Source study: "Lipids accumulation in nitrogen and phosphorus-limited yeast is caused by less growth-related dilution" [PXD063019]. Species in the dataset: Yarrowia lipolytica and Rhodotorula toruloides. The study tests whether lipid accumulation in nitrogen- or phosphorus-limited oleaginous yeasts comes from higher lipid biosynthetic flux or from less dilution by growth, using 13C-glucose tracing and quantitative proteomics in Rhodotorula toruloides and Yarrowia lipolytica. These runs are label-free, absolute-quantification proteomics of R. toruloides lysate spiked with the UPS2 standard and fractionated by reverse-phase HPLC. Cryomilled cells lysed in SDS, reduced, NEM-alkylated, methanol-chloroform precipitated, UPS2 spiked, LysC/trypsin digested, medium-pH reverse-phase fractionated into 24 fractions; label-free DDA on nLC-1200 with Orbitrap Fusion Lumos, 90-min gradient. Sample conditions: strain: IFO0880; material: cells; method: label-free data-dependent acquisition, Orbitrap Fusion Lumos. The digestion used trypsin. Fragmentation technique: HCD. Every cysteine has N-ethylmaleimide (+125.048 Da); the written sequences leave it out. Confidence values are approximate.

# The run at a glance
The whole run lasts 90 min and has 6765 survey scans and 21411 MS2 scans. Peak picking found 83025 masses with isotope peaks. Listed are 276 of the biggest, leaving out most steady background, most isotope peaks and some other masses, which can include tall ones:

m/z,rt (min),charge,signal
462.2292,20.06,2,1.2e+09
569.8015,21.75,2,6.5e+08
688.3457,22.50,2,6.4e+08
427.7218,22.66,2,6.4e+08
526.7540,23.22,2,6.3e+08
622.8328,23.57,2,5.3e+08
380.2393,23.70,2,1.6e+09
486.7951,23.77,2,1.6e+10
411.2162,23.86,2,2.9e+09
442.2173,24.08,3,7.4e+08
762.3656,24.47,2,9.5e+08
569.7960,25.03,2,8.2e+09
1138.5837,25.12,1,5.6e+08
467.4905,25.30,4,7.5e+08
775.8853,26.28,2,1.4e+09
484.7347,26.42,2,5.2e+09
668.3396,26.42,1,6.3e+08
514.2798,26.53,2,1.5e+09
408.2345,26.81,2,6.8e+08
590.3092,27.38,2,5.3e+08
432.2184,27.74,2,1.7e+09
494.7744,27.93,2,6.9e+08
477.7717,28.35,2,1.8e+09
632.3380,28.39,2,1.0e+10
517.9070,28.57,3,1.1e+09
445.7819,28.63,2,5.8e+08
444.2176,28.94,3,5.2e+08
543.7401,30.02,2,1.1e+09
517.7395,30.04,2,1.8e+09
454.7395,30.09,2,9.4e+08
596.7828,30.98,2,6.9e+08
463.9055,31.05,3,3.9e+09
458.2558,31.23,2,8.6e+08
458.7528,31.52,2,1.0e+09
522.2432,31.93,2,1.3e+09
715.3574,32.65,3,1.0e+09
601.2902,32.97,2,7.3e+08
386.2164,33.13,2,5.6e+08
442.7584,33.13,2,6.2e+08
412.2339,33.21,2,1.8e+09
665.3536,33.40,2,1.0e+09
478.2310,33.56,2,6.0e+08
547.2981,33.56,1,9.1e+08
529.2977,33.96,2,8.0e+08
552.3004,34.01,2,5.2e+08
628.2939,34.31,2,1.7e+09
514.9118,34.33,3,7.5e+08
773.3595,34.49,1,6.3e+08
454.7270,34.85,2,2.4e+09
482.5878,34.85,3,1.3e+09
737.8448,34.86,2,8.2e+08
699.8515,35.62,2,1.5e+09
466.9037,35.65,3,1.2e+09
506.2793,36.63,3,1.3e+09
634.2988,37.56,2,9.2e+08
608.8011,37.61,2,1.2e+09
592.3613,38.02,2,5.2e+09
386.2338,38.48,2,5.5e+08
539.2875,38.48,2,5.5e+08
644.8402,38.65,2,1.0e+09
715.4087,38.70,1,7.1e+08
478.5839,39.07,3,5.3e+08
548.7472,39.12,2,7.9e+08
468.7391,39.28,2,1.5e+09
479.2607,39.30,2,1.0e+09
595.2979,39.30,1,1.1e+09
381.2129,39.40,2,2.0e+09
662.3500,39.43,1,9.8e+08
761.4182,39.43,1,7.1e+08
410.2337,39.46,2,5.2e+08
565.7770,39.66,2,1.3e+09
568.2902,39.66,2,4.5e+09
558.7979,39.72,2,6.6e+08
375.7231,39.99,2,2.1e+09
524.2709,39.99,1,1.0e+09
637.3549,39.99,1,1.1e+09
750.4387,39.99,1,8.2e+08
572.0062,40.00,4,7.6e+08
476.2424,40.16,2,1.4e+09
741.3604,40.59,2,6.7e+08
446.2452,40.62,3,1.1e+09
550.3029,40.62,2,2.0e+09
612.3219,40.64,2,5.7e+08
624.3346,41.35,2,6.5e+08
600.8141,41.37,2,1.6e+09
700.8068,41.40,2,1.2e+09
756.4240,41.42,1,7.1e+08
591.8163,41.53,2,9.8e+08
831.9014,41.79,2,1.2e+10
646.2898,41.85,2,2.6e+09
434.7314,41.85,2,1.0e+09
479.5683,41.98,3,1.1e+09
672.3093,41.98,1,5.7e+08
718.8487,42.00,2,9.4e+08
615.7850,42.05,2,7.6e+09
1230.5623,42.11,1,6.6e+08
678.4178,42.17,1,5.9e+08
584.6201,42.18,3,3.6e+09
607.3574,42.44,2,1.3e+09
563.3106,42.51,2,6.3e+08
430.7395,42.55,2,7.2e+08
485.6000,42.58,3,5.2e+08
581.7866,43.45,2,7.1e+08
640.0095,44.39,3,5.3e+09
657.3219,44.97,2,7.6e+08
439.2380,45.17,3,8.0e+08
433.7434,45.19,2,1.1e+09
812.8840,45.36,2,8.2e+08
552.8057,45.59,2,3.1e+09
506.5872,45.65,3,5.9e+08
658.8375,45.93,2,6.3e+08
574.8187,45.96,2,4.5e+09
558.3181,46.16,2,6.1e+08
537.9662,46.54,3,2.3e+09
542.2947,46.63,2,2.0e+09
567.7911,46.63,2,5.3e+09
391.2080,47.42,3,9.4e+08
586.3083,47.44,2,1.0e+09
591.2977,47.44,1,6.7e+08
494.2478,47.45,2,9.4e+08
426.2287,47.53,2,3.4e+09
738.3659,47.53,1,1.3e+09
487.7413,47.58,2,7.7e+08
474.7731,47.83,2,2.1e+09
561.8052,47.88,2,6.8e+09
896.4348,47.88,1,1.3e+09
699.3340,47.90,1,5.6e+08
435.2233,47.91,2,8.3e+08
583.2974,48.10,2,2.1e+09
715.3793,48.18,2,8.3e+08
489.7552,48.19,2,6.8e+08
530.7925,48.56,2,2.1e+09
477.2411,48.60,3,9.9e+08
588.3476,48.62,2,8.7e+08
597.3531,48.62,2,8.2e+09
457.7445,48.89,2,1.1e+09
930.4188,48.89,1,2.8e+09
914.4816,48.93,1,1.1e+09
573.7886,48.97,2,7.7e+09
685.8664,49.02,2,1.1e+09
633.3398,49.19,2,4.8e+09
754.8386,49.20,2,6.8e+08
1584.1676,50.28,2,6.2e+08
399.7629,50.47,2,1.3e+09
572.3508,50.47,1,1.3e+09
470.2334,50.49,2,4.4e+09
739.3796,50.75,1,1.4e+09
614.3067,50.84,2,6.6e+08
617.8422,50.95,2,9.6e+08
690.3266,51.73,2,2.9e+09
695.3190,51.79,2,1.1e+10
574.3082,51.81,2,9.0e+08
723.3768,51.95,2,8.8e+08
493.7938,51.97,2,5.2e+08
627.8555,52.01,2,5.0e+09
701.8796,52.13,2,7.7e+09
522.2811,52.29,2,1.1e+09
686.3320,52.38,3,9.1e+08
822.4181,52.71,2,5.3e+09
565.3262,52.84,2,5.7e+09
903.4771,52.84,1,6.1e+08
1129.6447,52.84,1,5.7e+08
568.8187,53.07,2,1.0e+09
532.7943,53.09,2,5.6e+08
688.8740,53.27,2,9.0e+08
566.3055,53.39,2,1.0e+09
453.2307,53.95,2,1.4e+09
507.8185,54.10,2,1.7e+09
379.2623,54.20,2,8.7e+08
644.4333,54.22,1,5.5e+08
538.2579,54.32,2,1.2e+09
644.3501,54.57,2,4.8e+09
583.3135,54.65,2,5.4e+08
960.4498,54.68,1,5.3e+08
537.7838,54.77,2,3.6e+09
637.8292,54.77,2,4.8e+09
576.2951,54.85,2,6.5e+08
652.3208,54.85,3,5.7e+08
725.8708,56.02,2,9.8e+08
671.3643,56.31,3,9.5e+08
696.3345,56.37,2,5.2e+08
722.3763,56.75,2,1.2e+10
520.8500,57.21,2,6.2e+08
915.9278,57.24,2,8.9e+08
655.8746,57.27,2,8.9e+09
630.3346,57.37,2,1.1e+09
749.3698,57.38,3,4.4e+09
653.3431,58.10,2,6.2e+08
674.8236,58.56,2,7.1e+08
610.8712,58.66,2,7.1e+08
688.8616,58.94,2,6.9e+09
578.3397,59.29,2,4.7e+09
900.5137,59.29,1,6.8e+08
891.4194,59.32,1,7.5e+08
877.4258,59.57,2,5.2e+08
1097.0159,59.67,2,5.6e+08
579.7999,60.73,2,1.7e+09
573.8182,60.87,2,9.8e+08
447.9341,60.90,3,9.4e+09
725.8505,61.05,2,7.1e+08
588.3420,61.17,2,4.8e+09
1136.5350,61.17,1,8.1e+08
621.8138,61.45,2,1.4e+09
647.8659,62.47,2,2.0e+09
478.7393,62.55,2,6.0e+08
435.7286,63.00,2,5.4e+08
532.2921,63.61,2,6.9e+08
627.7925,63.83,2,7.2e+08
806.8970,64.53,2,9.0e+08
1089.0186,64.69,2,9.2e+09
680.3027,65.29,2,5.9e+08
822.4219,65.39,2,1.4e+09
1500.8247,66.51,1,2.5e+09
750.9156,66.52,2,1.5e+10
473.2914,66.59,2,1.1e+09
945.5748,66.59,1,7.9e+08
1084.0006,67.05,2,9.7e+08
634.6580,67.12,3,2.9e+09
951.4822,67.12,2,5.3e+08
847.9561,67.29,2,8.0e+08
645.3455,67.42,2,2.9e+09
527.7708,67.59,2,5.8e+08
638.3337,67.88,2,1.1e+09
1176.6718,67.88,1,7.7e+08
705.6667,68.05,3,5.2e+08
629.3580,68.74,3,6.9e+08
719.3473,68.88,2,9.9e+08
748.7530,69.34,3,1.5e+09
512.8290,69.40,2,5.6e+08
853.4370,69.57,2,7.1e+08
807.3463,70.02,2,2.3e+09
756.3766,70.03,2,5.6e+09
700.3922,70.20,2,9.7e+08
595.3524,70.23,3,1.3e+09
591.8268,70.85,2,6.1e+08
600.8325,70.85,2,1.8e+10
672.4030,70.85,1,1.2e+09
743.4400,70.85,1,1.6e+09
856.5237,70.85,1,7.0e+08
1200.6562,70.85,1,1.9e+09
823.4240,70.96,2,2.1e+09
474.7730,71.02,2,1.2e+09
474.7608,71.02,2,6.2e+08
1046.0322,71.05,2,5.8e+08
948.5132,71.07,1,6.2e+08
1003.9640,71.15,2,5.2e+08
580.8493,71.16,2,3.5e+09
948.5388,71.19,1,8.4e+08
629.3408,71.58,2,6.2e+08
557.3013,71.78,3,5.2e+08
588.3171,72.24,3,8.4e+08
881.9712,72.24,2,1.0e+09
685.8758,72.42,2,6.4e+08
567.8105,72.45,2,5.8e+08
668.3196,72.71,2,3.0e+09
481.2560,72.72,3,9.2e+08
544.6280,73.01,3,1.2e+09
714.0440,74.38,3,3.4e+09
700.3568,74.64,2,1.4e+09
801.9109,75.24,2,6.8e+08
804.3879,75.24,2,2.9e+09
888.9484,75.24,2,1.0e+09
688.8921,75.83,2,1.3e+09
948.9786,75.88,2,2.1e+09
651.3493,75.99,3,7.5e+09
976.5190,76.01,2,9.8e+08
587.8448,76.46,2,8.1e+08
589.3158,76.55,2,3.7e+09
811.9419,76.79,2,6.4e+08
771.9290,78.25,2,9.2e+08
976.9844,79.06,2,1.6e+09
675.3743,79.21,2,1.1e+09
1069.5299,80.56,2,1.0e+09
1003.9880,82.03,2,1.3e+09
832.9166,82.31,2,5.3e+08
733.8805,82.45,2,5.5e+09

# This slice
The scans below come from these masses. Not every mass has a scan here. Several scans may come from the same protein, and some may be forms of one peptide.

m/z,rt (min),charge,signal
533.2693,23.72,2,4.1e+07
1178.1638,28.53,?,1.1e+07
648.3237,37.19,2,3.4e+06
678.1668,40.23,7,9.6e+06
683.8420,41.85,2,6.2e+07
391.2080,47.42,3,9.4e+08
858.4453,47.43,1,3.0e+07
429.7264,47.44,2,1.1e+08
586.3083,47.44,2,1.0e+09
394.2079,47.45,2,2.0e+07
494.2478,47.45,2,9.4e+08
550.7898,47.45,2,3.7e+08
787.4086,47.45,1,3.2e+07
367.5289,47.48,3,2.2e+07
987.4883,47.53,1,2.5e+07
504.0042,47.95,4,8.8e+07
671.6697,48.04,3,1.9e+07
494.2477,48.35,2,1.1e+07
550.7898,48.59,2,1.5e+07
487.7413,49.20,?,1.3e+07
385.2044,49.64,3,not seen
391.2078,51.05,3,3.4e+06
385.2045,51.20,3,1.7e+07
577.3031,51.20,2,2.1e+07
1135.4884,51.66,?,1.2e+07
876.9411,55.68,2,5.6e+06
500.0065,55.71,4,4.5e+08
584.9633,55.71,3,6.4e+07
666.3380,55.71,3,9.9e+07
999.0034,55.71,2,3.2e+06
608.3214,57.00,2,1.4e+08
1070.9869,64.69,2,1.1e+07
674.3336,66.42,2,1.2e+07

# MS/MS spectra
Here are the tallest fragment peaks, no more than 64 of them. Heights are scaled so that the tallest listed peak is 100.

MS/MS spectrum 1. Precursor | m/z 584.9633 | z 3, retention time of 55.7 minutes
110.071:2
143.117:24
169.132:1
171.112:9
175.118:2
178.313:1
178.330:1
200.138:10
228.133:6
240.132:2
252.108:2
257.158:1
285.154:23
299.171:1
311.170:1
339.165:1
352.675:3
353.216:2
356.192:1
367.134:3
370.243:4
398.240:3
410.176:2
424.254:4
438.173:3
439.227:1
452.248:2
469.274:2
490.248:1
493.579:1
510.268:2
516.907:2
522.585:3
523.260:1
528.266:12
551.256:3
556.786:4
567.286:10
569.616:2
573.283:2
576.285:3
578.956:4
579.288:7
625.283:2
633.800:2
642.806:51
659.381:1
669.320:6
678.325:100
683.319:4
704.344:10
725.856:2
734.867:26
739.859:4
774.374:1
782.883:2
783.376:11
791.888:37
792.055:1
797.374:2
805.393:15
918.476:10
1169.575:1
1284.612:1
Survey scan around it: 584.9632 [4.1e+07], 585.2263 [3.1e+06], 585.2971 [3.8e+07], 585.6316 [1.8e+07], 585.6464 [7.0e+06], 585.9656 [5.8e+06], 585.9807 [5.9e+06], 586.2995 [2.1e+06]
Top candidate: GLNLADGGHLTHGAYTR - very strong
From: glycine hydroxymethyltransferase (FGENESH: predicted gene_10.321, A0A0K3CKY5)
Fragment annotation: 110.07 imm(H); 143.12 a2; 171.11 b2; 175.12 y1; 200.14 int LN-CO; 228.13 int LN; 252.11 int GGH; 257.16 a3; 285.15 b3; 299.17 int NLA; 352.68 y6^2; 367.13 int DGGH; 370.24 a4; 398.24 b4; 439.23 y3; 452.25 b5-NH3; 469.27 b5; 490.25 y14^3; 510.27 y4; 528.27 y9^2; 556.79 y10^2; 567.29 y5; 576.29 y11-H2O^2; 578.96 prec-H2O^3; 579.29 prec-NH3^3; 633.80 y12-H2O^2; 642.81 y12^2; 669.32 y13-H2O^2; 678.33 y13^2; 704.34 y6; 725.86 y14-H2O^2; 734.87 y14^2; 782.88 y15-H2O^2; 783.38 y15-NH3^2; 791.89 y15^2; 805.39 y7; 918.48 y8; 1169.58 y11; 1284.61 y12

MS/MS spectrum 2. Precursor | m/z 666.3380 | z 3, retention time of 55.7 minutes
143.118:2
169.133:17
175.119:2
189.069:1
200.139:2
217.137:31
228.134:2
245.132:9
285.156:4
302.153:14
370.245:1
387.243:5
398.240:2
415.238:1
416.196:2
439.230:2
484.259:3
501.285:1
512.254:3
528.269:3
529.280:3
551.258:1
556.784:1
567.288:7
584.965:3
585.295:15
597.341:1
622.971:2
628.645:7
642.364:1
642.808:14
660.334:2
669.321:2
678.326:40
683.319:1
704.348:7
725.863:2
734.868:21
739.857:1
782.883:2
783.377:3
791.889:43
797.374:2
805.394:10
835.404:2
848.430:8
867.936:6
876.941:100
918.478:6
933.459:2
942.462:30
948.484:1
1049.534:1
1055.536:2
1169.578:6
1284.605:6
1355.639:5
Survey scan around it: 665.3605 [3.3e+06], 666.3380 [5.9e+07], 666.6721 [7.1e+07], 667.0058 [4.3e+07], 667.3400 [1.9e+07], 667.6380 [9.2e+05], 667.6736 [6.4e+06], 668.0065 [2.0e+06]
Against scan 1, this peptide measures about 244.12 Da heavier. The two peak together, so the shorter may have broken off the longer in the ion source. Shared peaks include that scan's y9^2, y10^2, y11, y12, y12^2, y13^2, y14^2 and y15^2. Shifted by that mass: that scan's b2 to 415.24 (b4 here), b3 to 529.28 (b5 here), b4 to 642.36 (b6 here).
Top candidate: IMGLNLADGGHLTHGAYTR - very strong
From: glycine hydroxymethyltransferase (FGENESH: predicted gene_10.321, A0A0K3CKY5)
Fragment annotation: 175.12 y1; 189.07 int MG; 200.14 int LN-CO; 217.14 a2; 228.13 int LN; 245.13 b2; 285.16 int GLN; 302.15 b3; 387.24 a4; 398.24 int GLNL; 415.24 b4; 416.20 int MGLN; 439.23 y3; 501.29 a5; 512.25 b5-NH3; 528.27 y9^2; 529.28 b5; 556.78 y10^2; 567.29 y5; 584.97 y17^3; 585.30 y11^2; 628.65 y18^3; 642.36 b6; 642.81 y12^2; 660.33 prec-H2O^3; 669.32 y13-H2O^2; 678.33 y13^2; 704.35 y6; 725.86 y14-H2O^2; 734.87 y14^2; 782.88 y15-H2O^2; 783.38 y15-NH3^2; 791.89 y15^2; 805.39 y7; 848.43 y16^2; 867.94 y17-H2O^2; 876.94 y17^2; 918.48 y8; 933.46 y18-H2O^2; 942.46 b10; 1055.54 y9; 1169.58 y11; 1284.61 y12; 1355.64 y13

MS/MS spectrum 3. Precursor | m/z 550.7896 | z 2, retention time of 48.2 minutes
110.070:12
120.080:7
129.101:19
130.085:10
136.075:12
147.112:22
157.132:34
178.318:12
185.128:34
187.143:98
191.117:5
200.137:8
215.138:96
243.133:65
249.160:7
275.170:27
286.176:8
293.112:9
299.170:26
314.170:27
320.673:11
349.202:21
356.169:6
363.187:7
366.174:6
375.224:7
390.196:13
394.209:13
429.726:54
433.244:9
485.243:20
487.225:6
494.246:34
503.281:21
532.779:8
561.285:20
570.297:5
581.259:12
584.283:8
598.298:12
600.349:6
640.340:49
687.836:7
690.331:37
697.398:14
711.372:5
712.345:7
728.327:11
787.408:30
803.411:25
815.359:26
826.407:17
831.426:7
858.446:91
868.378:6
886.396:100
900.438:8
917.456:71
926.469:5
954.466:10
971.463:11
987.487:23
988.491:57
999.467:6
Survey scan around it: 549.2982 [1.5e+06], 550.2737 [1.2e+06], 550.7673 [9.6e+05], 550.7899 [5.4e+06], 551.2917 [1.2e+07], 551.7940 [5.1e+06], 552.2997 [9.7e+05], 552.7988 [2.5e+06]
Top candidate: LEAFHLDGAK - very strong
From: glycine hydroxymethyltransferase (FGENESH: predicted gene_10.321, A0A0K3CKY5)
Fragment annotation: 110.07 imm(H); 120.08 imm(F); 129.10 y1-H2O; 130.09 y1-NH3; 147.11 y1; 200.14 y2-H2O; 215.14 a2; 243.13 b2; 275.17 y3; 286.18 a3; 314.17 b3; 320.67 y6^2; 356.17 int AFH; 366.17 int HLD; 390.20 y4; 394.21 y7^2; 429.73 y8^2; 485.24 y9-H2O^2; 494.25 y9^2; 503.28 y5; 598.30 b5; 640.34 y6; 787.41 y7; 826.41 b7; 858.45 y8; 926.47 a9; 954.47 b9; 987.49 y9

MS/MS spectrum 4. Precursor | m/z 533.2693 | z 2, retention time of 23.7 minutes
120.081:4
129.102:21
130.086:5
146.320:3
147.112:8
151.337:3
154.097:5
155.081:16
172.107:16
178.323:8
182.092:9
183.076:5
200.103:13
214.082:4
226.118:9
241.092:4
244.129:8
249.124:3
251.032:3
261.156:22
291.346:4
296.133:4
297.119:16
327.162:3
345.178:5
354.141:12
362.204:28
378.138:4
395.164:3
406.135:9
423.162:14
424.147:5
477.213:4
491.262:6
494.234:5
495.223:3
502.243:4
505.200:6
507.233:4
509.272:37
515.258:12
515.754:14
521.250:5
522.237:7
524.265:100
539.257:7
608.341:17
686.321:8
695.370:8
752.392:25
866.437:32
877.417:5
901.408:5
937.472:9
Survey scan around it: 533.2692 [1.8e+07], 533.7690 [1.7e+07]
Top candidate: QANGSVFTNK - very strong
From: glycine hydroxymethyltransferase (FGENESH: predicted gene_10.321, A0A0K3CKY5)
Fragment annotation: 120.08 imm(F); 129.10 y1-H2O; 130.09 y1-NH3; 147.11 y1; 172.11 a2; 182.09 b2-H2O; 183.08 b2-NH3; 200.10 b2; 244.13 y2-NH3; 249.12 int FT; 261.16 y2; 296.13 b3-H2O; 297.12 b3-NH3; 345.18 y3-NH3; 354.14 b4-NH3; 362.20 y3; 491.26 y4-H2O; 509.27 y4; 524.27 prec-H2O^2; 539.26 b6-H2O; 608.34 y5; 686.32 b7-H2O; 695.37 y6; 752.39 y7; 866.44 y8; 901.41 b9-H2O; 937.47 y9

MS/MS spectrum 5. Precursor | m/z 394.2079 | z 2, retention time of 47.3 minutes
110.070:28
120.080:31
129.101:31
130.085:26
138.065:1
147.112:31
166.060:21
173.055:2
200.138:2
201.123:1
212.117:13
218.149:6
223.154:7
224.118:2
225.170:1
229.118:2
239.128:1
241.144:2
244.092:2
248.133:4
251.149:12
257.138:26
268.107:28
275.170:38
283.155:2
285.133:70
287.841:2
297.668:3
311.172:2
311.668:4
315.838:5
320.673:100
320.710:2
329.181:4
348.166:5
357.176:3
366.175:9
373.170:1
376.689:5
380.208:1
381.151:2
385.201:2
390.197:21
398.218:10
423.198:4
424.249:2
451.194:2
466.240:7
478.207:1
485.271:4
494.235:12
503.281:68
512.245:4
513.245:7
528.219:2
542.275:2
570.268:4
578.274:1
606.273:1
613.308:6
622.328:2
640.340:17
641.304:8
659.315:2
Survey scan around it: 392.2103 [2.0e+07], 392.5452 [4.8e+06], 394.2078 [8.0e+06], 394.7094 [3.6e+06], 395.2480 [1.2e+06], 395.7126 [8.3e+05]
Compared with scan 3, this peptide measures about 313.16 Da lighter. The two peak together, so the shorter may have broken off the longer in the ion source. Recurring here: scan 3's y1, y3, y4, y5, y6 and y6^2. Moved by the same mass: scan 3's b5 to 285.13 (b2 here), b7 to 513.25 (b4 here), b9 to 641.30 (b6 here).
Top candidate: FHLDGAK - very strong
From: glycine hydroxymethyltransferase (FGENESH: predicted gene_10.321, A0A0K3CKY5)
Fragment annotation: 110.07 imm(H); 120.08 imm(F); 129.10 y1-H2O; 130.09 y1-NH3; 147.11 y1; 173.06 int DG; 200.14 y2-H2O; 201.12 y2-NH3; 218.15 y2; 223.15 int HL-CO; 229.12 int LD; 244.09 int DGA; 251.15 int HL; 257.14 a2; 275.17 y3; 285.13 b2; 311.67 y6-H2O^2; 320.67 y6^2; 357.18 int LDGA; 366.18 int HLD; 373.17 y4-NH3; 380.21 b3-H2O; 385.20 prec-H2O^2; 390.20 y4; 398.22 b3; 423.20 int HLDG; 485.27 y5-H2O; 503.28 y5; 513.25 b4; 542.28 a5; 570.27 b5; 613.31 a6; 622.33 y6-H2O; 640.34 y6; 641.30 b6

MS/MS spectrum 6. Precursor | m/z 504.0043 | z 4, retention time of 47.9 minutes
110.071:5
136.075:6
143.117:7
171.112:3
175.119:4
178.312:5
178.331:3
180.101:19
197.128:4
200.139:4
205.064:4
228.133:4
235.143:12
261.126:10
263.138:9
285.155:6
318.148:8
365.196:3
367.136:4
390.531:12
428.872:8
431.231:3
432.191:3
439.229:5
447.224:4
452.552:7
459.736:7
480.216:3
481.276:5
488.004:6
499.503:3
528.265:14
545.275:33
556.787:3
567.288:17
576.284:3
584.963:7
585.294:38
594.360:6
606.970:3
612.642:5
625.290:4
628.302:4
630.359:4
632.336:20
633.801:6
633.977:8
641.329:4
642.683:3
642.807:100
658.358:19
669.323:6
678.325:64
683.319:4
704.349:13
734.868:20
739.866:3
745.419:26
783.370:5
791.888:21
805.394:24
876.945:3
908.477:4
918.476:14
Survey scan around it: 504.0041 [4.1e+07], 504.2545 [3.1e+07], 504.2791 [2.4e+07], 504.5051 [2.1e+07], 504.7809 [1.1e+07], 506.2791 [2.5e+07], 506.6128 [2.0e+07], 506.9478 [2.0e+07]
Compared with scan 2, the neutral mass is about 16.00 Da heavier. The peaks in common include that scan's y10^2, y11^2, y12^2, y13^2, y14^2, y15^2, y17^2 and y17^3. Moved by the same mass: scan 2's b2 to 261.13, b3 to 318.15, b4 to 431.23, b5 to 545.28, b6 to 658.36.
Top candidate: IM[Oxidation]GLNLADGGHLTHGAYTR - very strong
From: glycine hydroxymethyltransferase (FGENESH: predicted gene_10.321, A0A0K3CKY5)
Fragment annotation: 110.07 imm(H); 136.08 imm(Y); 143.12 int GL-CO; 171.11 int GL; 175.12 y1; 197.13 b2-CH4SO; 200.14 int LN-CO; 205.06 int M[Oxidation]G; 228.13 int LN; 261.13 b2; 285.16 int GLN; 318.15 b3; 367.14 int DGGH; 390.53 y11^3; 428.87 y12^3; 431.23 b4; 432.19 int M[Oxidation]GLN; 439.23 y3; 452.55 y13^3; 481.28 b5-CH4SO; 488.00 prec-CH4SO^4; 499.50 prec-H2O^4; 545.28 b5; 556.79 y10^2; 567.29 y5; 576.28 y11-H2O^2; 584.96 y17^3; 585.29 y11^2; 594.36 b6-CH4SO; 630.36 a6; 633.80 y12-H2O^2; 633.98 y18^3; 641.33 b6-NH3; 642.81 y12^2; 658.36 b6; 669.32 y13-H2O^2; 678.33 y13^2; 704.35 y6; 734.87 y14^2; 783.37 y15-NH3^2; 791.89 y15^2; 805.39 y7; 876.95 y17^2; 918.48 y8

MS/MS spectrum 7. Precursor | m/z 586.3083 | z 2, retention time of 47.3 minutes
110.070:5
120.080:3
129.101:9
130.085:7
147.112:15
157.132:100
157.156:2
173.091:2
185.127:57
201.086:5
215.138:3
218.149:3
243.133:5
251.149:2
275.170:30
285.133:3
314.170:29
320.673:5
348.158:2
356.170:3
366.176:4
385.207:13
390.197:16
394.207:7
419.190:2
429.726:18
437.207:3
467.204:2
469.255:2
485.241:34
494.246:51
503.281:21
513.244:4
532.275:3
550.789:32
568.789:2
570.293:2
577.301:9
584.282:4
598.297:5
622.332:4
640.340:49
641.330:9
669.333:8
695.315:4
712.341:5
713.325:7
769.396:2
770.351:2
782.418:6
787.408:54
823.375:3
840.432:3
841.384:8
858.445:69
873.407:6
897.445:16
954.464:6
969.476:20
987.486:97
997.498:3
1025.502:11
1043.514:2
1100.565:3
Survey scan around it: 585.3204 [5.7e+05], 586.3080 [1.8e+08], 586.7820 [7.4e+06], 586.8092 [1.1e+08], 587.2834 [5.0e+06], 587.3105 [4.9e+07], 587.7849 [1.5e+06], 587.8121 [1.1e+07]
Compared with scan 3, this peptide measures about 71.04 Da heavier. The two peak together, so the shorter may have broken off the longer in the ion source. Shared peaks include that scan's y6, y6^2, y7, y7^2, y8, y8^2, y9 and y9^2. Moved by the same mass: scan 3's b2 to 314.17 (b3 here), b3 to 385.21 (b4 here), b5 to 669.33 (b6 here), b7 to 897.45 (b8 here), b9 to 1025.50 (b10 here).
Top candidate: ALEAFHLDGAK - very strong
From: glycine hydroxymethyltransferase (FGENESH: predicted gene_10.321, A0A0K3CKY5)
Fragment annotation: 110.07 imm(H); 120.08 imm(F); 129.10 y1-H2O; 130.09 y1-NH3; 147.11 y1; 157.13 a2; 173.09 int EA-CO; 185.13 b2; 201.09 int EA; 215.14 int LE-CO; 218.15 y2; 243.13 int LE; 251.15 int HL; 275.17 y3; 285.13 int FH; 314.17 b3; 320.67 y6^2; 356.17 int AFH; 366.18 int HLD; 385.21 b4; 390.20 y4; 394.21 y7^2; 429.73 y8^2; 469.26 int AFHL; 485.24 y9-H2O^2; 494.25 y9^2; 503.28 y5; 513.24 int FHLD; 532.28 b5; 550.79 y10^2; 577.30 prec-H2O^2; 622.33 y6-H2O; 640.34 y6; 669.33 b6; 769.40 y7-H2O; 782.42 b7; 787.41 y7; 840.43 y8-H2O; 858.45 y8; 897.45 b8; 954.46 b9; 969.48 y9-H2O; 987.49 y9; 1025.50 b10; 1100.57 y10

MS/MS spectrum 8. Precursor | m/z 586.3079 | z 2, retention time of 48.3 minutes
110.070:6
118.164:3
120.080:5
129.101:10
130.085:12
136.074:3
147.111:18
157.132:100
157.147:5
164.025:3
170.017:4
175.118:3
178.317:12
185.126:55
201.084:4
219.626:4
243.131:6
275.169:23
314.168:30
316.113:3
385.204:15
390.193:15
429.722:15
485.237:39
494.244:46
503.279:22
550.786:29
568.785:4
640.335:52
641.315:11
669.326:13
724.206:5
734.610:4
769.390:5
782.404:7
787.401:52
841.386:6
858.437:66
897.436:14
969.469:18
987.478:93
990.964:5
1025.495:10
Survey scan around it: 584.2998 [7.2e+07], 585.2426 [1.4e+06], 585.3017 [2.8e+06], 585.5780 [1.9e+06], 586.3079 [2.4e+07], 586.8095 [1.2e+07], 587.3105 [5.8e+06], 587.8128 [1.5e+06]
The same precursor as scan 7. Shared peaks include scan 7's y5, y6, y7, y8, y8^2, y9, y9^2 and y10^2.
Top candidate: ALEAFHLDGAK - very strong
From: glycine hydroxymethyltransferase (FGENESH: predicted gene_10.321, A0A0K3CKY5)
Fragment annotation: 110.07 imm(H); 120.08 imm(F); 129.10 y1-H2O; 130.09 y1-NH3; 147.11 y1; 157.13 a2; 185.13 b2; 201.08 int EA; 243.13 int LE; 275.17 y3; 314.17 b3; 385.20 b4; 390.19 y4; 429.72 y8^2; 485.24 y9-H2O^2; 494.24 y9^2; 503.28 y5; 550.79 y10^2; 640.34 y6; 669.33 b6; 769.39 y7-H2O; 782.40 b7; 787.40 y7; 858.44 y8; 897.44 b8; 969.47 y9-H2O; 987.48 y9; 1025.50 b10

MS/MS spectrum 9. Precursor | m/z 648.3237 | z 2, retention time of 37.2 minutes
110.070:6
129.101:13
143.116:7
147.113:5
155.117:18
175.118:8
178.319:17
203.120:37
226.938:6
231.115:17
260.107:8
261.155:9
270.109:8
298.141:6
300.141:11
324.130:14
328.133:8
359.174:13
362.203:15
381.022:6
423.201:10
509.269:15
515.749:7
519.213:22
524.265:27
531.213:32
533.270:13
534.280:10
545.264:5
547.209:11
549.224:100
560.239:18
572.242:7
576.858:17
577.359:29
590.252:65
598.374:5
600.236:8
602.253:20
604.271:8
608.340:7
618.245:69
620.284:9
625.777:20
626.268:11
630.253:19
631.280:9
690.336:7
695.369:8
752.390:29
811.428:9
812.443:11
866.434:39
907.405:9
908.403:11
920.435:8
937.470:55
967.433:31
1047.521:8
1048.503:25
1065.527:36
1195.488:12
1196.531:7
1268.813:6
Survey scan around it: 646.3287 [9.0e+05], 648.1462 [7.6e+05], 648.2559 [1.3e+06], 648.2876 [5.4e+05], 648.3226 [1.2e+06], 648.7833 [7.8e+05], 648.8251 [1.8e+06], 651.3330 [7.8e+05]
Compared with scan 4, this peptide measures about 230.11 Da heavier. The peaks in common include that scan's y2, y3, y4, y5, y6, y7, y8 and y9.
Top candidate: VMQANGSVFTNK - very strong
From: glycine hydroxymethyltransferase (FGENESH: predicted gene_10.321, A0A0K3CKY5)
Fragment annotation: 129.10 y1-H2O; 147.11 y1; 203.12 a2; 231.12 b2; 261.16 y2; 359.17 b3; 362.20 y3; 509.27 y4; 524.27 y10-H2O^2; 533.27 y10^2; 608.34 y5; 695.37 y6; 752.39 y7; 866.43 y8; 920.44 y9-NH3; 937.47 y9; 1047.52 y10-H2O; 1048.50 y10-NH3; 1065.53 y10

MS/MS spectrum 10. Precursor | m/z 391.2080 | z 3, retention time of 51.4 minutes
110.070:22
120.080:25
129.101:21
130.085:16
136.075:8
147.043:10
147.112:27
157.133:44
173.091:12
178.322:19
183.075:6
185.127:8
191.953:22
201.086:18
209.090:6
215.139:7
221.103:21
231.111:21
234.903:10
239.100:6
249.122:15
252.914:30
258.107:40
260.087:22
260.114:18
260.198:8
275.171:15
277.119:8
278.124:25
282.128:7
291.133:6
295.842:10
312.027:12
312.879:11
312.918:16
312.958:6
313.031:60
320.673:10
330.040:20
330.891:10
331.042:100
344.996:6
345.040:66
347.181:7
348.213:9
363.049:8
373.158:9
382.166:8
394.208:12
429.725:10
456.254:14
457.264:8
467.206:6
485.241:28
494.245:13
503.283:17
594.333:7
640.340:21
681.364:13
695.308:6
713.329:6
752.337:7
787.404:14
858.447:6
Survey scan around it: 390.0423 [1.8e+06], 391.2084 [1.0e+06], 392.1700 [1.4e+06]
Same neutral mass as scan 7, at another charge, but 4 min later. Recurring here: scan 7's y5, y6, y6^2, y7, y7^2, y8, y8^2 and y9^2.
Top candidate: ALEAFHLDGAK - very strong
From: glycine hydroxymethyltransferase (FGENESH: predicted gene_10.321, A0A0K3CKY5)
Fragment annotation: 110.07 imm(H); 120.08 imm(F); 129.10 y1-H2O; 130.09 y1-NH3; 147.11 y1; 157.13 a2; 185.13 b2; 275.17 y3; 320.67 y6^2; 394.21 y7^2; 429.73 y8^2; 485.24 y9-H2O^2; 494.25 y9^2; 503.28 y5; 640.34 y6; 787.40 y7; 858.45 y8

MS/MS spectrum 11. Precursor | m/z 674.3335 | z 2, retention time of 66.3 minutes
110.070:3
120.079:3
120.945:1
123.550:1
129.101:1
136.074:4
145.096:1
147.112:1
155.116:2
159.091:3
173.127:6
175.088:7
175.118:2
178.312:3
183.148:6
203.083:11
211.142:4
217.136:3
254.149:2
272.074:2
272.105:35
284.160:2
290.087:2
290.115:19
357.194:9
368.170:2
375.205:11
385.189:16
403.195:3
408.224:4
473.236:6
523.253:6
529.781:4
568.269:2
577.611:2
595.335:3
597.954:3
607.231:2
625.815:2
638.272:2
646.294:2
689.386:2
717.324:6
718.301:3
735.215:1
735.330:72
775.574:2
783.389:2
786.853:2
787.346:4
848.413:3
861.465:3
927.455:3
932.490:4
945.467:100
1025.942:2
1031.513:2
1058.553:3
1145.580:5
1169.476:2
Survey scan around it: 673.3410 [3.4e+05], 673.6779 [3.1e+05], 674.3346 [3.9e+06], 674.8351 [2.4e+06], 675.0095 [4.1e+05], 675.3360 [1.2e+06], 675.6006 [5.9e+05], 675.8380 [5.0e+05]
Top candidate: MASIPIPN[Deamidated]DFNK - very strong
From: glycine hydroxymethyltransferase (FGENESH: predicted gene_10.321, A0A0K3CKY5)
Fragment annotation: 120.08 imm(F); 129.10 y1-H2O; 147.11 y1; 175.09 a2; 183.15 int IP-CO; 203.08 b2; 211.14 int IP; 272.11 b3-H2O; 290.12 b3; 368.17 y6^2; 375.21 a4; 385.19 b4-H2O; 403.20 b4; 408.22 y3; 473.24 y8^2; 523.25 y4; 529.78 y9^2; 595.34 b6-H2O; 638.27 y5; 717.32 y6-H2O; 718.30 y6-NH3; 735.33 y6; 848.41 y7; 927.46 y8-H2O; 945.47 y8; 1058.55 y9; 1145.58 y10

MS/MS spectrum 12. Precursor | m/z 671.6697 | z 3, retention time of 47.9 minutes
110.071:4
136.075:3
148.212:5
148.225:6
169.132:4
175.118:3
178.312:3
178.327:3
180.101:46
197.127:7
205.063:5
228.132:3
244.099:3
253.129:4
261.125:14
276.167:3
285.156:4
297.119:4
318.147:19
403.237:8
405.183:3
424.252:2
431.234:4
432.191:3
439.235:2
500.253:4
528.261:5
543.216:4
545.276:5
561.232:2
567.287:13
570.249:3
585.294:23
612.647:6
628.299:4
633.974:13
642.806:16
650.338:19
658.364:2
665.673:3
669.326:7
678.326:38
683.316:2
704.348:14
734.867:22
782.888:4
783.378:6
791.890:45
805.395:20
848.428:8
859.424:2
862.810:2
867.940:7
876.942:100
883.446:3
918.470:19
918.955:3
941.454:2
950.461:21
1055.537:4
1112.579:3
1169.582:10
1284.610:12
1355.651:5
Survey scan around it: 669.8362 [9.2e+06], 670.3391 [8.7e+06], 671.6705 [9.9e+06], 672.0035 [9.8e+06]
The same neutral mass as scan 6, at another charge and at about the same time. The peaks in common include that scan's y8, y11^2, y12^2, y13^2, y14^2, y15^2, y17^2 and y18^3.
Top candidate: IM[Oxidation]GLNLADGGHLTHGAYTR - very strong
From: glycine hydroxymethyltransferase (FGENESH: predicted gene_10.321, A0A0K3CKY5)
Fragment annotation: 110.07 imm(H); 136.08 imm(Y); 175.12 y1; 197.13 b2-CH4SO; 205.06 int M[Oxidation]G; 228.13 int LN; 261.13 b2; 276.17 y2; 285.16 int GLN; 318.15 b3; 403.24 a4; 431.23 b4; 432.19 int M[Oxidation]GLN; 439.24 y3; 545.28 b5; 567.29 y5; 585.29 y11^2; 633.97 y18^3; 642.81 y12^2; 650.34 prec-CH4SO^3; 658.36 b6; 665.67 prec-H2O^3; 669.33 y13-H2O^2; 678.33 y13^2; 704.35 y6; 734.87 y14^2; 782.89 y15-H2O^2; 783.38 y15-NH3^2; 791.89 y15^2; 805.40 y7; 848.43 y16^2; 867.94 y17-H2O^2; 876.94 y17^2; 883.45 b9-H2O; 918.47 y8; 941.45 b10-NH3; 950.46 y18^2; 1055.54 y9; 1169.58 y11; 1284.61 y12; 1355.65 y13

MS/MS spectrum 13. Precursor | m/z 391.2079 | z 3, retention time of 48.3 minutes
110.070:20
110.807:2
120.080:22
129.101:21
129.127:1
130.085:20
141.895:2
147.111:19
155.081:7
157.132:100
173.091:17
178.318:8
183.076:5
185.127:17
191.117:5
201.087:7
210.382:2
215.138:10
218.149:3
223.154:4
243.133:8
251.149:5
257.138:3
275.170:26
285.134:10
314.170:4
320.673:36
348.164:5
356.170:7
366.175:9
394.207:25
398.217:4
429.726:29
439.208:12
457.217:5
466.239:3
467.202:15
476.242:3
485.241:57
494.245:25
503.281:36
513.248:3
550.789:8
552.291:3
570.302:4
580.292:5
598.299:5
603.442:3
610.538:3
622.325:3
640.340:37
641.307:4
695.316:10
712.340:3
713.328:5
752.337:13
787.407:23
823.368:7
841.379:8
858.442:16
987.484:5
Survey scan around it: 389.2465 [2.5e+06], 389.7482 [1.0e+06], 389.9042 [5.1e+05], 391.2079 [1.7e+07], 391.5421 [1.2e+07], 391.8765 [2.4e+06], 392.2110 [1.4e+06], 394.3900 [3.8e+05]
Same neutral mass as scan 7, at another charge. The peaks in common include scan 7's y6^2, y7, y7^2, y8, y8^2, y9, y9^2 and y10^2.
Top candidate: ALEAFHLDGAK - very strong
From: glycine hydroxymethyltransferase (FGENESH: predicted gene_10.321, A0A0K3CKY5)
Fragment annotation: 110.07 imm(H); 120.08 imm(F); 129.10 y1-H2O; 130.09 y1-NH3; 147.11 y1; 157.13 a2; 173.09 int EA-CO; 183.08 int EA-H2O; 185.13 b2; 201.09 int EA; 215.14 int LE-CO; 218.15 y2; 223.15 int HL-CO; 243.13 int LE; 251.15 int HL; 257.14 int FH-CO; 275.17 y3; 285.13 int FH; 314.17 b3; 320.67 y6^2; 356.17 int AFH; 366.18 int HLD; 394.21 y7^2; 398.22 int FHL; 429.73 y8^2; 485.24 y9-H2O^2; 494.25 y9^2; 503.28 y5; 550.79 y10^2; 622.33 y6-H2O; 640.34 y6; 787.41 y7; 858.44 y8; 987.48 y9

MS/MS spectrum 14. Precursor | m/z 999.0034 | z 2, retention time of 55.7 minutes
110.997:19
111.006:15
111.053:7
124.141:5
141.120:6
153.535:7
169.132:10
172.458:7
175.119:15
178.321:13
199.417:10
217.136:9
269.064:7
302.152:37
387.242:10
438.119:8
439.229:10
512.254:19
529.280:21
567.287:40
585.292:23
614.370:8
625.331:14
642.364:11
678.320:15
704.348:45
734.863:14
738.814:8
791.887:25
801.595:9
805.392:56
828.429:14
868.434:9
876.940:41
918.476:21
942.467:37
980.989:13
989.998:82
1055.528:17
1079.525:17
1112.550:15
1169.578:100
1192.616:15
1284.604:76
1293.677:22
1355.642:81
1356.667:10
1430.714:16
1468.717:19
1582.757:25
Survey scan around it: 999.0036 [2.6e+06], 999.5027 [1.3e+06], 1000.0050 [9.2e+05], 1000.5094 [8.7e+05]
The same neutral mass as scan 2, in a different charge state and at about the same time. Recurring here: scan 2's y11, y11^2, y12, y13, y13^2, y14^2, y15^2 and y17^2.
Top candidate: IMGLNLADGGHLTHGAYTR - very strong
From: glycine hydroxymethyltransferase (FGENESH: predicted gene_10.321, A0A0K3CKY5)
Fragment annotation: 175.12 y1; 217.14 a2; 302.15 b3; 439.23 y3; 512.25 b5-NH3; 529.28 b5; 567.29 y5; 585.29 y11^2; 614.37 a6; 625.33 b6-NH3; 642.36 b6; 678.32 y13^2; 704.35 y6; 734.86 y14^2; 791.89 y15^2; 805.39 y7; 828.43 b8; 876.94 y17^2; 918.48 y8; 942.47 b10; 990.00 prec-H2O^2; 1055.53 y9; 1079.53 b11; 1112.55 y10; 1169.58 y11; 1192.62 b12; 1284.60 y12; 1293.68 b13; 1355.64 y13; 1430.71 b14; 1468.72 y14; 1582.76 y15

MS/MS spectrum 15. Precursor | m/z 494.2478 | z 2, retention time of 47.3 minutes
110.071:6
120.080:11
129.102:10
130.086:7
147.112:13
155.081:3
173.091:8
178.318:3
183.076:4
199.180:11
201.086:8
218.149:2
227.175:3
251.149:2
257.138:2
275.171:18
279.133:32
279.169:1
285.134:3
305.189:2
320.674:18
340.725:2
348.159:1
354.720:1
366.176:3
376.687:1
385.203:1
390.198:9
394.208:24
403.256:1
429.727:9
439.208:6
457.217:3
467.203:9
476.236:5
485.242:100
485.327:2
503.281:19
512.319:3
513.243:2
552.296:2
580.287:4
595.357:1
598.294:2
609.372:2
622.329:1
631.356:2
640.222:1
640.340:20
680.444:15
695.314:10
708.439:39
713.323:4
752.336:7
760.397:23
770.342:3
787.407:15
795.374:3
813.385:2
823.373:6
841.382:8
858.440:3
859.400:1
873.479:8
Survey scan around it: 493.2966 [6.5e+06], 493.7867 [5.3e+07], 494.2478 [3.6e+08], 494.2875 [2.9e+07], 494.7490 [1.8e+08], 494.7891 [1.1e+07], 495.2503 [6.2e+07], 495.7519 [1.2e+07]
Against scan 3, the neutral mass is about 113.08 Da lighter. The two peak together, so the shorter may have broken off the longer in the ion source. Shared peaks include that scan's y4, y5, y6, y6^2, y7, y7^2, y8 and y8^2. Moved by the same mass: that scan's b3 to 201.09 (b2 here), b7 to 713.32 (b6 here), b9 to 841.38 (b8 here).
Top candidate: EAFHLDGAK - very strong
From: glycine hydroxymethyltransferase (FGENESH: predicted gene_10.321, A0A0K3CKY5)
Fragment annotation: 110.07 imm(H); 120.08 imm(F); 129.10 y1-H2O; 130.09 y1-NH3; 147.11 y1; 173.09 a2; 183.08 b2-H2O; 201.09 b2; 218.15 y2; 251.15 int HL; 257.14 int FH-CO; 275.17 y3; 285.13 int FH; 320.67 y6^2; 366.18 int HLD; 385.20 y7-H2O^2; 390.20 y4; 394.21 y7^2; 429.73 y8^2; 467.20 b4-H2O; 485.24 prec-H2O^2; 503.28 y5; 513.24 int FHLD; 580.29 b5-H2O; 598.29 b5; 622.33 y6-H2O; 640.34 y6; 695.31 b6-H2O; 713.32 b6; 752.34 b7-H2O; 770.34 b7; 787.41 y7; 813.39 a8; 823.37 b8-H2O; 841.38 b8; 858.44 y8

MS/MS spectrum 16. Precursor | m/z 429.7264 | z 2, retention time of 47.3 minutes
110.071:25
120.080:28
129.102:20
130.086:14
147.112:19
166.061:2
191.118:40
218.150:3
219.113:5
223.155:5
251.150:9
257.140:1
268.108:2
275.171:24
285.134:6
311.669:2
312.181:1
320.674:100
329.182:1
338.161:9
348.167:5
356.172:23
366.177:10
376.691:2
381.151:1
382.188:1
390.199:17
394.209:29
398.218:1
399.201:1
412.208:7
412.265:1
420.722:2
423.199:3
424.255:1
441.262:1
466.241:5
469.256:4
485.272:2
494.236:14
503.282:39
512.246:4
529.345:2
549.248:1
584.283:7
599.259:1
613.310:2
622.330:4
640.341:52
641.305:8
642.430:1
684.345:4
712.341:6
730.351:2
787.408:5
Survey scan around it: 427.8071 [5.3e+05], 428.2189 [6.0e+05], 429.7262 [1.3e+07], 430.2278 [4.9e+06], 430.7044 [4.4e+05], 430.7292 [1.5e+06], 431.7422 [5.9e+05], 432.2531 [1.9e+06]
Relative to scan 5, the neutral mass is about 71.04 Da heavier. The two peak together, so the shorter may have broken off the longer in the ion source. The peaks in common include that scan's y1, y2, y3, y4, y5, y6 and y6^2. Moved by the same mass: that scan's b2 to 356.17 (b3 here), b3 to 469.26 (b4 here), b4 to 584.28 (b5 here), b5 to 641.31 (b6 here), b6 to 712.34 (b7 here).
Top candidate: AFHLDGAK - very strong
From: glycine hydroxymethyltransferase (FGENESH: predicted gene_10.321, A0A0K3CKY5)
Fragment annotation: 110.07 imm(H); 120.08 imm(F); 129.10 y1-H2O; 130.09 y1-NH3; 147.11 y1; 191.12 a2; 218.15 y2; 219.11 b2; 223.16 int HL-CO; 251.15 int HL; 257.14 int FH-CO; 275.17 y3; 285.13 int FH; 311.67 y6-H2O^2; 320.67 y6^2; 338.16 b3-H2O; 356.17 b3; 366.18 int HLD; 390.20 y4; 394.21 y7^2; 398.22 int FHL; 420.72 prec-H2O^2; 423.20 int HLDG; 441.26 a4; 469.26 b4; 485.27 y5-H2O; 503.28 y5; 584.28 b5; 613.31 a6; 622.33 y6-H2O; 640.34 y6; 641.31 b6; 684.35 a7; 712.34 b7; 787.41 y7

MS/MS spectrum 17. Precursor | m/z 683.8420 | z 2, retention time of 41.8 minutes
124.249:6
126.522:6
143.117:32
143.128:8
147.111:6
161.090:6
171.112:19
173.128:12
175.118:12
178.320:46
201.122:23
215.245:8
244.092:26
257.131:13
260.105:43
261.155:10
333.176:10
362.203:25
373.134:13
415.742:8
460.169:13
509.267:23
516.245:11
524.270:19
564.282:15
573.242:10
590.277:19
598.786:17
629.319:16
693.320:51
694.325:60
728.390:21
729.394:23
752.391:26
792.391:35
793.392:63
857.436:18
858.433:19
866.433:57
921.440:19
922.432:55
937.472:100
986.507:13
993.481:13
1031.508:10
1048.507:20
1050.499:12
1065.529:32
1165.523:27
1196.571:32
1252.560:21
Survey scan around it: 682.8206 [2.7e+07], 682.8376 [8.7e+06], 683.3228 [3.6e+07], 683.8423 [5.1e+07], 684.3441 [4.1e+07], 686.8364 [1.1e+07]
Against scan 9, this peptide measures about 71.04 Da heavier. Shared peaks include scan 9's y1, y2, y3, y4, y7, y8, y9 and y10.
Top candidate: AVMQANGSVFTNK - very strong
From: glycine hydroxymethyltransferase (FGENESH: predicted gene_10.321, A0A0K3CKY5)
Fragment annotation: 143.12 a2; 147.11 y1; 171.11 b2; 261.16 y2; 362.20 y3; 509.27 y4; 524.27 y10-H2O^2; 590.28 y11-NH3^2; 598.79 y11^2; 752.39 y7; 866.43 y8; 937.47 y9; 1048.51 y10-NH3; 1065.53 y10; 1196.57 y11

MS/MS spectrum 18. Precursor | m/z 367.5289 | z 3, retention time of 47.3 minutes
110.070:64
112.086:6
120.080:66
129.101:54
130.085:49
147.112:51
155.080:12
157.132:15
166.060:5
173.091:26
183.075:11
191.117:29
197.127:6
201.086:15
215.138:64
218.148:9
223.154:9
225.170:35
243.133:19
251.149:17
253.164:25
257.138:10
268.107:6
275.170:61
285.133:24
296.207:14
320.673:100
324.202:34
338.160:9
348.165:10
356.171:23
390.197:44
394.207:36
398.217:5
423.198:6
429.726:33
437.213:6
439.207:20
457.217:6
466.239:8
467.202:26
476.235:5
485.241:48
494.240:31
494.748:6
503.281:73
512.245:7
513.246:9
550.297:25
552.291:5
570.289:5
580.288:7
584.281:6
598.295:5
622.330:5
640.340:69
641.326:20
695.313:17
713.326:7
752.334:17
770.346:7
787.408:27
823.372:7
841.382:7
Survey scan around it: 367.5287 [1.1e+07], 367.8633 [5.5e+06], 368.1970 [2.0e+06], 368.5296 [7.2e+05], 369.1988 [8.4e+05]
The same neutral mass as scan 3, at another charge. Shared peaks include that scan's y3, y4, y5, y6, y6^2, y7, y7^2 and y8^2.
Top candidate: LEAFHLDGAK - very strong
From: glycine hydroxymethyltransferase (FGENESH: predicted gene_10.321, A0A0K3CKY5)
Fragment annotation: 110.07 imm(H); 120.08 imm(F); 129.10 y1-H2O; 130.09 y1-NH3; 147.11 y1; 173.09 int EA-CO; 183.08 int EA-H2O; 201.09 int EA; 215.14 a2; 218.15 y2; 223.15 int HL-CO; 243.13 b2; 251.15 int HL; 257.14 int FH-CO; 275.17 y3; 285.13 int FH; 320.67 y6^2; 356.17 int AFH; 390.20 y4; 394.21 y7^2; 398.22 int FHL; 423.20 int HLDG; 429.73 y8^2; 485.24 y9-H2O^2; 503.28 y5; 513.25 int FHLD; 580.29 b5-H2O; 598.30 b5; 622.33 y6-H2O; 640.34 y6; 787.41 y7

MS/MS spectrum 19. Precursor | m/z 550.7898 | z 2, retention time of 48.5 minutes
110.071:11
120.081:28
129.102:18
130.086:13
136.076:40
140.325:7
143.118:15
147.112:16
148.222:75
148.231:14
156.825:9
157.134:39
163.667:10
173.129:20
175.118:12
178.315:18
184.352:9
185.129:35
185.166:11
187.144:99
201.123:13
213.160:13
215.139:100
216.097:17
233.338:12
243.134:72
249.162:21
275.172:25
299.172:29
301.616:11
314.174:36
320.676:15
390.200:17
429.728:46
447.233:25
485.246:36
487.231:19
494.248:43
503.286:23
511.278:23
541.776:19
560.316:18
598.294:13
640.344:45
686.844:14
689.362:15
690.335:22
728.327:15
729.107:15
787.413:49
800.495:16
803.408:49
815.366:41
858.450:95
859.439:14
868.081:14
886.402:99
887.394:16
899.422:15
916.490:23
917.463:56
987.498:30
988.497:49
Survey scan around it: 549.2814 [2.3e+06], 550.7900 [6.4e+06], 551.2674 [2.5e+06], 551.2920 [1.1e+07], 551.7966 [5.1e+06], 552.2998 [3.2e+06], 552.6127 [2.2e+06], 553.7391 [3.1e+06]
Same neutral mass as scan 18, at another charge. Shared peaks include that scan's y1, y3, y4, y5, y6, y6^2, y7 and y8^2.
Top candidate: LEAFHLDGAK - very strong
From: glycine hydroxymethyltransferase (FGENESH: predicted gene_10.321, A0A0K3CKY5)
Fragment annotation: 110.07 imm(H); 120.08 imm(F); 129.10 y1-H2O; 130.09 y1-NH3; 147.11 y1; 201.12 y2-NH3; 215.14 a2; 243.13 b2; 275.17 y3; 314.17 b3; 320.68 y6^2; 390.20 y4; 429.73 y8^2; 485.25 y9-H2O^2; 494.25 y9^2; 503.29 y5; 598.29 b5; 640.34 y6; 787.41 y7; 858.45 y8; 987.50 y9

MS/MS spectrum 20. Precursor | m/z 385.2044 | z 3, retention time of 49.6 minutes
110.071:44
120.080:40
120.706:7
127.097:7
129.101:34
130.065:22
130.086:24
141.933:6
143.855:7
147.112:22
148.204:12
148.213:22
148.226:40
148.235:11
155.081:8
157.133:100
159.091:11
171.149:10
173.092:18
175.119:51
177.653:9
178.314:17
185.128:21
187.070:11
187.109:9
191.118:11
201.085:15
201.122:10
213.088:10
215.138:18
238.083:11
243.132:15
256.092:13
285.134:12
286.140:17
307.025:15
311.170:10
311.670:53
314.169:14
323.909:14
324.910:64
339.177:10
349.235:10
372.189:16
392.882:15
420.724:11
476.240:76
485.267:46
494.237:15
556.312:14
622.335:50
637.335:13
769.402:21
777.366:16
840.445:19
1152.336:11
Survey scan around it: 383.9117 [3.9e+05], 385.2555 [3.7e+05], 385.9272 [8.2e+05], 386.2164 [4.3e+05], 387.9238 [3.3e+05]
Compared with scan 8, the neutral mass is about 18.01 Da lighter. The peaks in common include that scan's b2, b3 and y1. Shifted by that mass: that scan's y4 to 372.19, y5 to 485.27, y6 to 622.34, y7 to 769.40, y8 to 840.45.
Top candidate: ALEAFHLD[Dehydrated]GAK - strong
From: glycine hydroxymethyltransferase (FGENESH: predicted gene_10.321, A0A0K3CKY5)
Fragment annotation: 110.07 imm(H); 120.08 imm(F); 129.10 y1-H2O; 130.09 y1-NH3; 147.11 y1; 157.13 a2; 185.13 b2; 201.12 y2-NH3; 285.13 int FH; 311.67 y6^2; 314.17 b3; 372.19 y4; 420.72 y8^2; 476.24 y9-H2O^2; 485.27 y5; 622.34 y6; 769.40 y7; 840.45 y8

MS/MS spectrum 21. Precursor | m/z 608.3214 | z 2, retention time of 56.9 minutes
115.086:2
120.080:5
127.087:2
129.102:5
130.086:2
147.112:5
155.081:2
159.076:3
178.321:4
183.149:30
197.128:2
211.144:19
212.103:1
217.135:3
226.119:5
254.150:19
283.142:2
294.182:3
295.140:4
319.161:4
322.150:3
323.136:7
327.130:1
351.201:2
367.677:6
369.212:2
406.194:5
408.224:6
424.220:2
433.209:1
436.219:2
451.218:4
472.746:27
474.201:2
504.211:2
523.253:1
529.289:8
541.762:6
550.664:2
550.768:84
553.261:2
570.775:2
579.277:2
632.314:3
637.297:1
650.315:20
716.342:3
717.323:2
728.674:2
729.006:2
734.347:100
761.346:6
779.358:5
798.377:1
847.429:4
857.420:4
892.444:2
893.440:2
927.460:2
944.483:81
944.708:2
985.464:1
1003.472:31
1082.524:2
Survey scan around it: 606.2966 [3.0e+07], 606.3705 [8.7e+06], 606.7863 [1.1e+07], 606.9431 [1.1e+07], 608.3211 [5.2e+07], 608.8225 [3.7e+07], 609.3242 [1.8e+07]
Against scan 11, the neutral mass is about 132.02 Da lighter. Shared peaks include scan 11's y1, y3 and y4.
Top candidate: ASIPIPNDFNK - very strong
From: glycine hydroxymethyltransferase (FGENESH: predicted gene_10.321, A0A0K3CKY5)
Fragment annotation: 120.08 imm(F); 129.10 y1-H2O; 130.09 y1-NH3; 147.11 y1; 159.08 b2; 183.15 int IP-CO; 211.14 int IP; 212.10 int PN; 254.15 b3-H2O; 327.13 int PND; 351.20 b4-H2O; 367.68 y6^2; 369.21 b4; 408.22 y3; 424.22 y7^2; 472.75 y8^2; 474.20 int PNDF; 523.25 y4; 529.29 y9^2; 637.30 y5; 716.34 y6-H2O; 717.32 y6-NH3; 734.35 y6; 847.43 y7; 927.46 y8-NH3; 944.48 y8

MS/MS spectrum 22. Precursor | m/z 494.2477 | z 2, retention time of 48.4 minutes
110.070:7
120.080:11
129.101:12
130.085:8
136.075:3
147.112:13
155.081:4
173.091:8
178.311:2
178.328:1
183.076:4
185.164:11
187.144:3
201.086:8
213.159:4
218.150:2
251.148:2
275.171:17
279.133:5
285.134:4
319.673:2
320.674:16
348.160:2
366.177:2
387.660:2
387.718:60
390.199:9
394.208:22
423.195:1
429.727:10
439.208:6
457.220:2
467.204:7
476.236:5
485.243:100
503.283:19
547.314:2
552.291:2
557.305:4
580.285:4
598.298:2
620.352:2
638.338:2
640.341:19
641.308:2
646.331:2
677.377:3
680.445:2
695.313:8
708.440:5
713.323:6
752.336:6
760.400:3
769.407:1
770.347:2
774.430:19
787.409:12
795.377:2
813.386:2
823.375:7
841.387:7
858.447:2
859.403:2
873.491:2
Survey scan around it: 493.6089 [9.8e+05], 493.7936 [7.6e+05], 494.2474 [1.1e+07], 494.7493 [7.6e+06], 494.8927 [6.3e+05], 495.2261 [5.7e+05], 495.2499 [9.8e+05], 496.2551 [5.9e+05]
Same precursor as scan 15. Recurring here: scan 15's y4, y5, y6, y6^2, y7, y7^2, y8 and y8^2.
Top candidate: EAFHLDGAK - very strong
From: glycine hydroxymethyltransferase (FGENESH: predicted gene_10.321, A0A0K3CKY5)
Fragment annotation: 110.07 imm(H); 120.08 imm(F); 129.10 y1-H2O; 130.09 y1-NH3; 147.11 y1; 173.09 a2; 183.08 b2-H2O; 201.09 b2; 218.15 y2; 251.15 int HL; 275.17 y3; 285.13 int FH; 320.67 y6^2; 366.18 int HLD; 390.20 y4; 394.21 y7^2; 423.20 int HLDG; 429.73 y8^2; 467.20 b4-H2O; 485.24 prec-H2O^2; 503.28 y5; 580.29 b5-H2O; 598.30 b5; 640.34 y6; 695.31 b6-H2O; 713.32 b6; 752.34 b7-H2O; 770.35 b7; 787.41 y7; 813.39 a8; 823.38 b8-H2O; 841.39 b8; 858.45 y8

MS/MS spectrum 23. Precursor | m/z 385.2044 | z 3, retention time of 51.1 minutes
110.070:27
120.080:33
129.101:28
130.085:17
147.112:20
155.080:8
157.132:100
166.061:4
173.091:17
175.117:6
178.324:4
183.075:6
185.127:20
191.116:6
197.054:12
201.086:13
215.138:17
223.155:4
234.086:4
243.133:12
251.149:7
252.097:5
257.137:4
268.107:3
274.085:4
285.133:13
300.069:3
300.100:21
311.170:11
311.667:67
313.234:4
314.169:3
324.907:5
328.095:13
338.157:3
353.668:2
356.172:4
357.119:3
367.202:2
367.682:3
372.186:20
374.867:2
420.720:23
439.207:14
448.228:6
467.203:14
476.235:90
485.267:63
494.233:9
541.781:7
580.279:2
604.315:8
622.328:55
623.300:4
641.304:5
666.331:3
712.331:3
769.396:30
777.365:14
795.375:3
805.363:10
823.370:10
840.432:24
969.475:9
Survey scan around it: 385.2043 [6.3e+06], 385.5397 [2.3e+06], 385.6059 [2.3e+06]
The same precursor as scan 20. The peaks in common include scan 20's y1, y4, y5, y6, y6^2, y7, y8 and y8^2.
Top candidate: ALEAFHLD[Dehydrated]GAK - strong
From: glycine hydroxymethyltransferase (FGENESH: predicted gene_10.321, A0A0K3CKY5)
Fragment annotation: 110.07 imm(H); 120.08 imm(F); 129.10 y1-H2O; 130.09 y1-NH3; 147.11 y1; 157.13 a2; 173.09 int EA-CO; 183.08 int EA-H2O; 185.13 b2; 201.09 int EA; 215.14 int LE-CO; 223.16 int HL-CO; 243.13 int LE; 251.15 int HL; 257.14 int FH-CO; 285.13 int FH; 311.67 y6^2; 314.17 b3; 356.17 int AFH; 372.19 y4; 420.72 y8^2; 476.24 y9-H2O^2; 485.27 y5; 541.78 y10^2; 604.32 y6-H2O; 622.33 y6; 769.40 y7; 840.43 y8; 969.48 y9

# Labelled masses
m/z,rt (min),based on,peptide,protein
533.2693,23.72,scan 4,QANGSVFTNK,glycine hydroxymethyltransferase (A0A0K3CKY5)
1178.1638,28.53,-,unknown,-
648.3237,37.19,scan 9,VMQANGSVFTNK,glycine hydroxymethyltransferase (A0A0K3CKY5)
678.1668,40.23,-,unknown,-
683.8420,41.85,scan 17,AVMQANGSVFTNK,glycine hydroxymethyltransferase (A0A0K3CKY5)
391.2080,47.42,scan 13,ALEAFHLDGAK,glycine hydroxymethyltransferase (A0A0K3CKY5)
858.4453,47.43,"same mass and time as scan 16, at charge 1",AFHLDGAK,glycine hydroxymethyltransferase (A0A0K3CKY5)
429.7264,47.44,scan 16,AFHLDGAK,glycine hydroxymethyltransferase (A0A0K3CKY5)
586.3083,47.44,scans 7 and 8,ALEAFHLDGAK,glycine hydroxymethyltransferase (A0A0K3CKY5)
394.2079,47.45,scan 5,FHLDGAK,glycine hydroxymethyltransferase (A0A0K3CKY5)
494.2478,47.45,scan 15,EAFHLDGAK,glycine hydroxymethyltransferase (A0A0K3CKY5)
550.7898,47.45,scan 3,LEAFHLDGAK,glycine hydroxymethyltransferase (A0A0K3CKY5)
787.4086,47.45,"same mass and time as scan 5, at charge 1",FHLDGAK,glycine hydroxymethyltransferase (A0A0K3CKY5)
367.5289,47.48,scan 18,LEAFHLDGAK,glycine hydroxymethyltransferase (A0A0K3CKY5)
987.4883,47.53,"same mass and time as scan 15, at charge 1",EAFHLDGAK,glycine hydroxymethyltransferase (A0A0K3CKY5)
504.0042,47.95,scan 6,IM[Oxidation]GLNLADGGHLTHGAYTR,glycine hydroxymethyltransferase (A0A0K3CKY5)
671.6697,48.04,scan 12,IM[Oxidation]GLNLADGGHLTHGAYTR,glycine hydroxymethyltransferase (A0A0K3CKY5)
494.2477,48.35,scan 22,EAFHLDGAK,glycine hydroxymethyltransferase (A0A0K3CKY5)
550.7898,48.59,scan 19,LEAFHLDGAK,glycine hydroxymethyltransferase (A0A0K3CKY5)
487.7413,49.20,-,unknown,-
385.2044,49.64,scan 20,ALEAFHLD[Dehydrated]GAK,glycine hydroxymethyltransferase (A0A0K3CKY5)
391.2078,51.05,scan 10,ALEAFHLDGAK,glycine hydroxymethyltransferase (A0A0K3CKY5)
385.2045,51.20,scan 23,ALEAFHLD[Dehydrated]GAK,glycine hydroxymethyltransferase (A0A0K3CKY5)
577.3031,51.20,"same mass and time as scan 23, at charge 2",ALEAFHLD[Dehydrated]GAK,glycine hydroxymethyltransferase (A0A0K3CKY5)
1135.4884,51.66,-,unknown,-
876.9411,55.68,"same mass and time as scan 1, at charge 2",GLNLADGGHLTHGAYTR,glycine hydroxymethyltransferase (A0A0K3CKY5)
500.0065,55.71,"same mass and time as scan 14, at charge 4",IMGLNLADGGHLTHGAYTR,glycine hydroxymethyltransferase (A0A0K3CKY5)
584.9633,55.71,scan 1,GLNLADGGHLTHGAYTR,glycine hydroxymethyltransferase (A0A0K3CKY5)
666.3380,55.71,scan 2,IMGLNLADGGHLTHGAYTR,glycine hydroxymethyltransferase (A0A0K3CKY5)
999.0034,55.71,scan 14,IMGLNLADGGHLTHGAYTR,glycine hydroxymethyltransferase (A0A0K3CKY5)
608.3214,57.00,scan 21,ASIPIPNDFNK,glycine hydroxymethyltransferase (A0A0K3CKY5)
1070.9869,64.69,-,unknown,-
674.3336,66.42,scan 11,MASIPIPN[Deamidated]DFNK,glycine hydroxymethyltransferase (A0A0K3CKY5)

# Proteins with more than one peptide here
- Scans 1, 2, 3, 4, 5, 6, 7, 8, 9, 10, 11, 12, 13, 14, 15, 16, 17, 18, 19, 20, 21, 22 and 23: 12 peptides of glycine hydroxymethyltransferase (FGENESH: predicted gene_10.321, A0A0K3CKY5). These scans cover residues 1-12, 52-64, 92-102 and 130-148 of its 471 residues.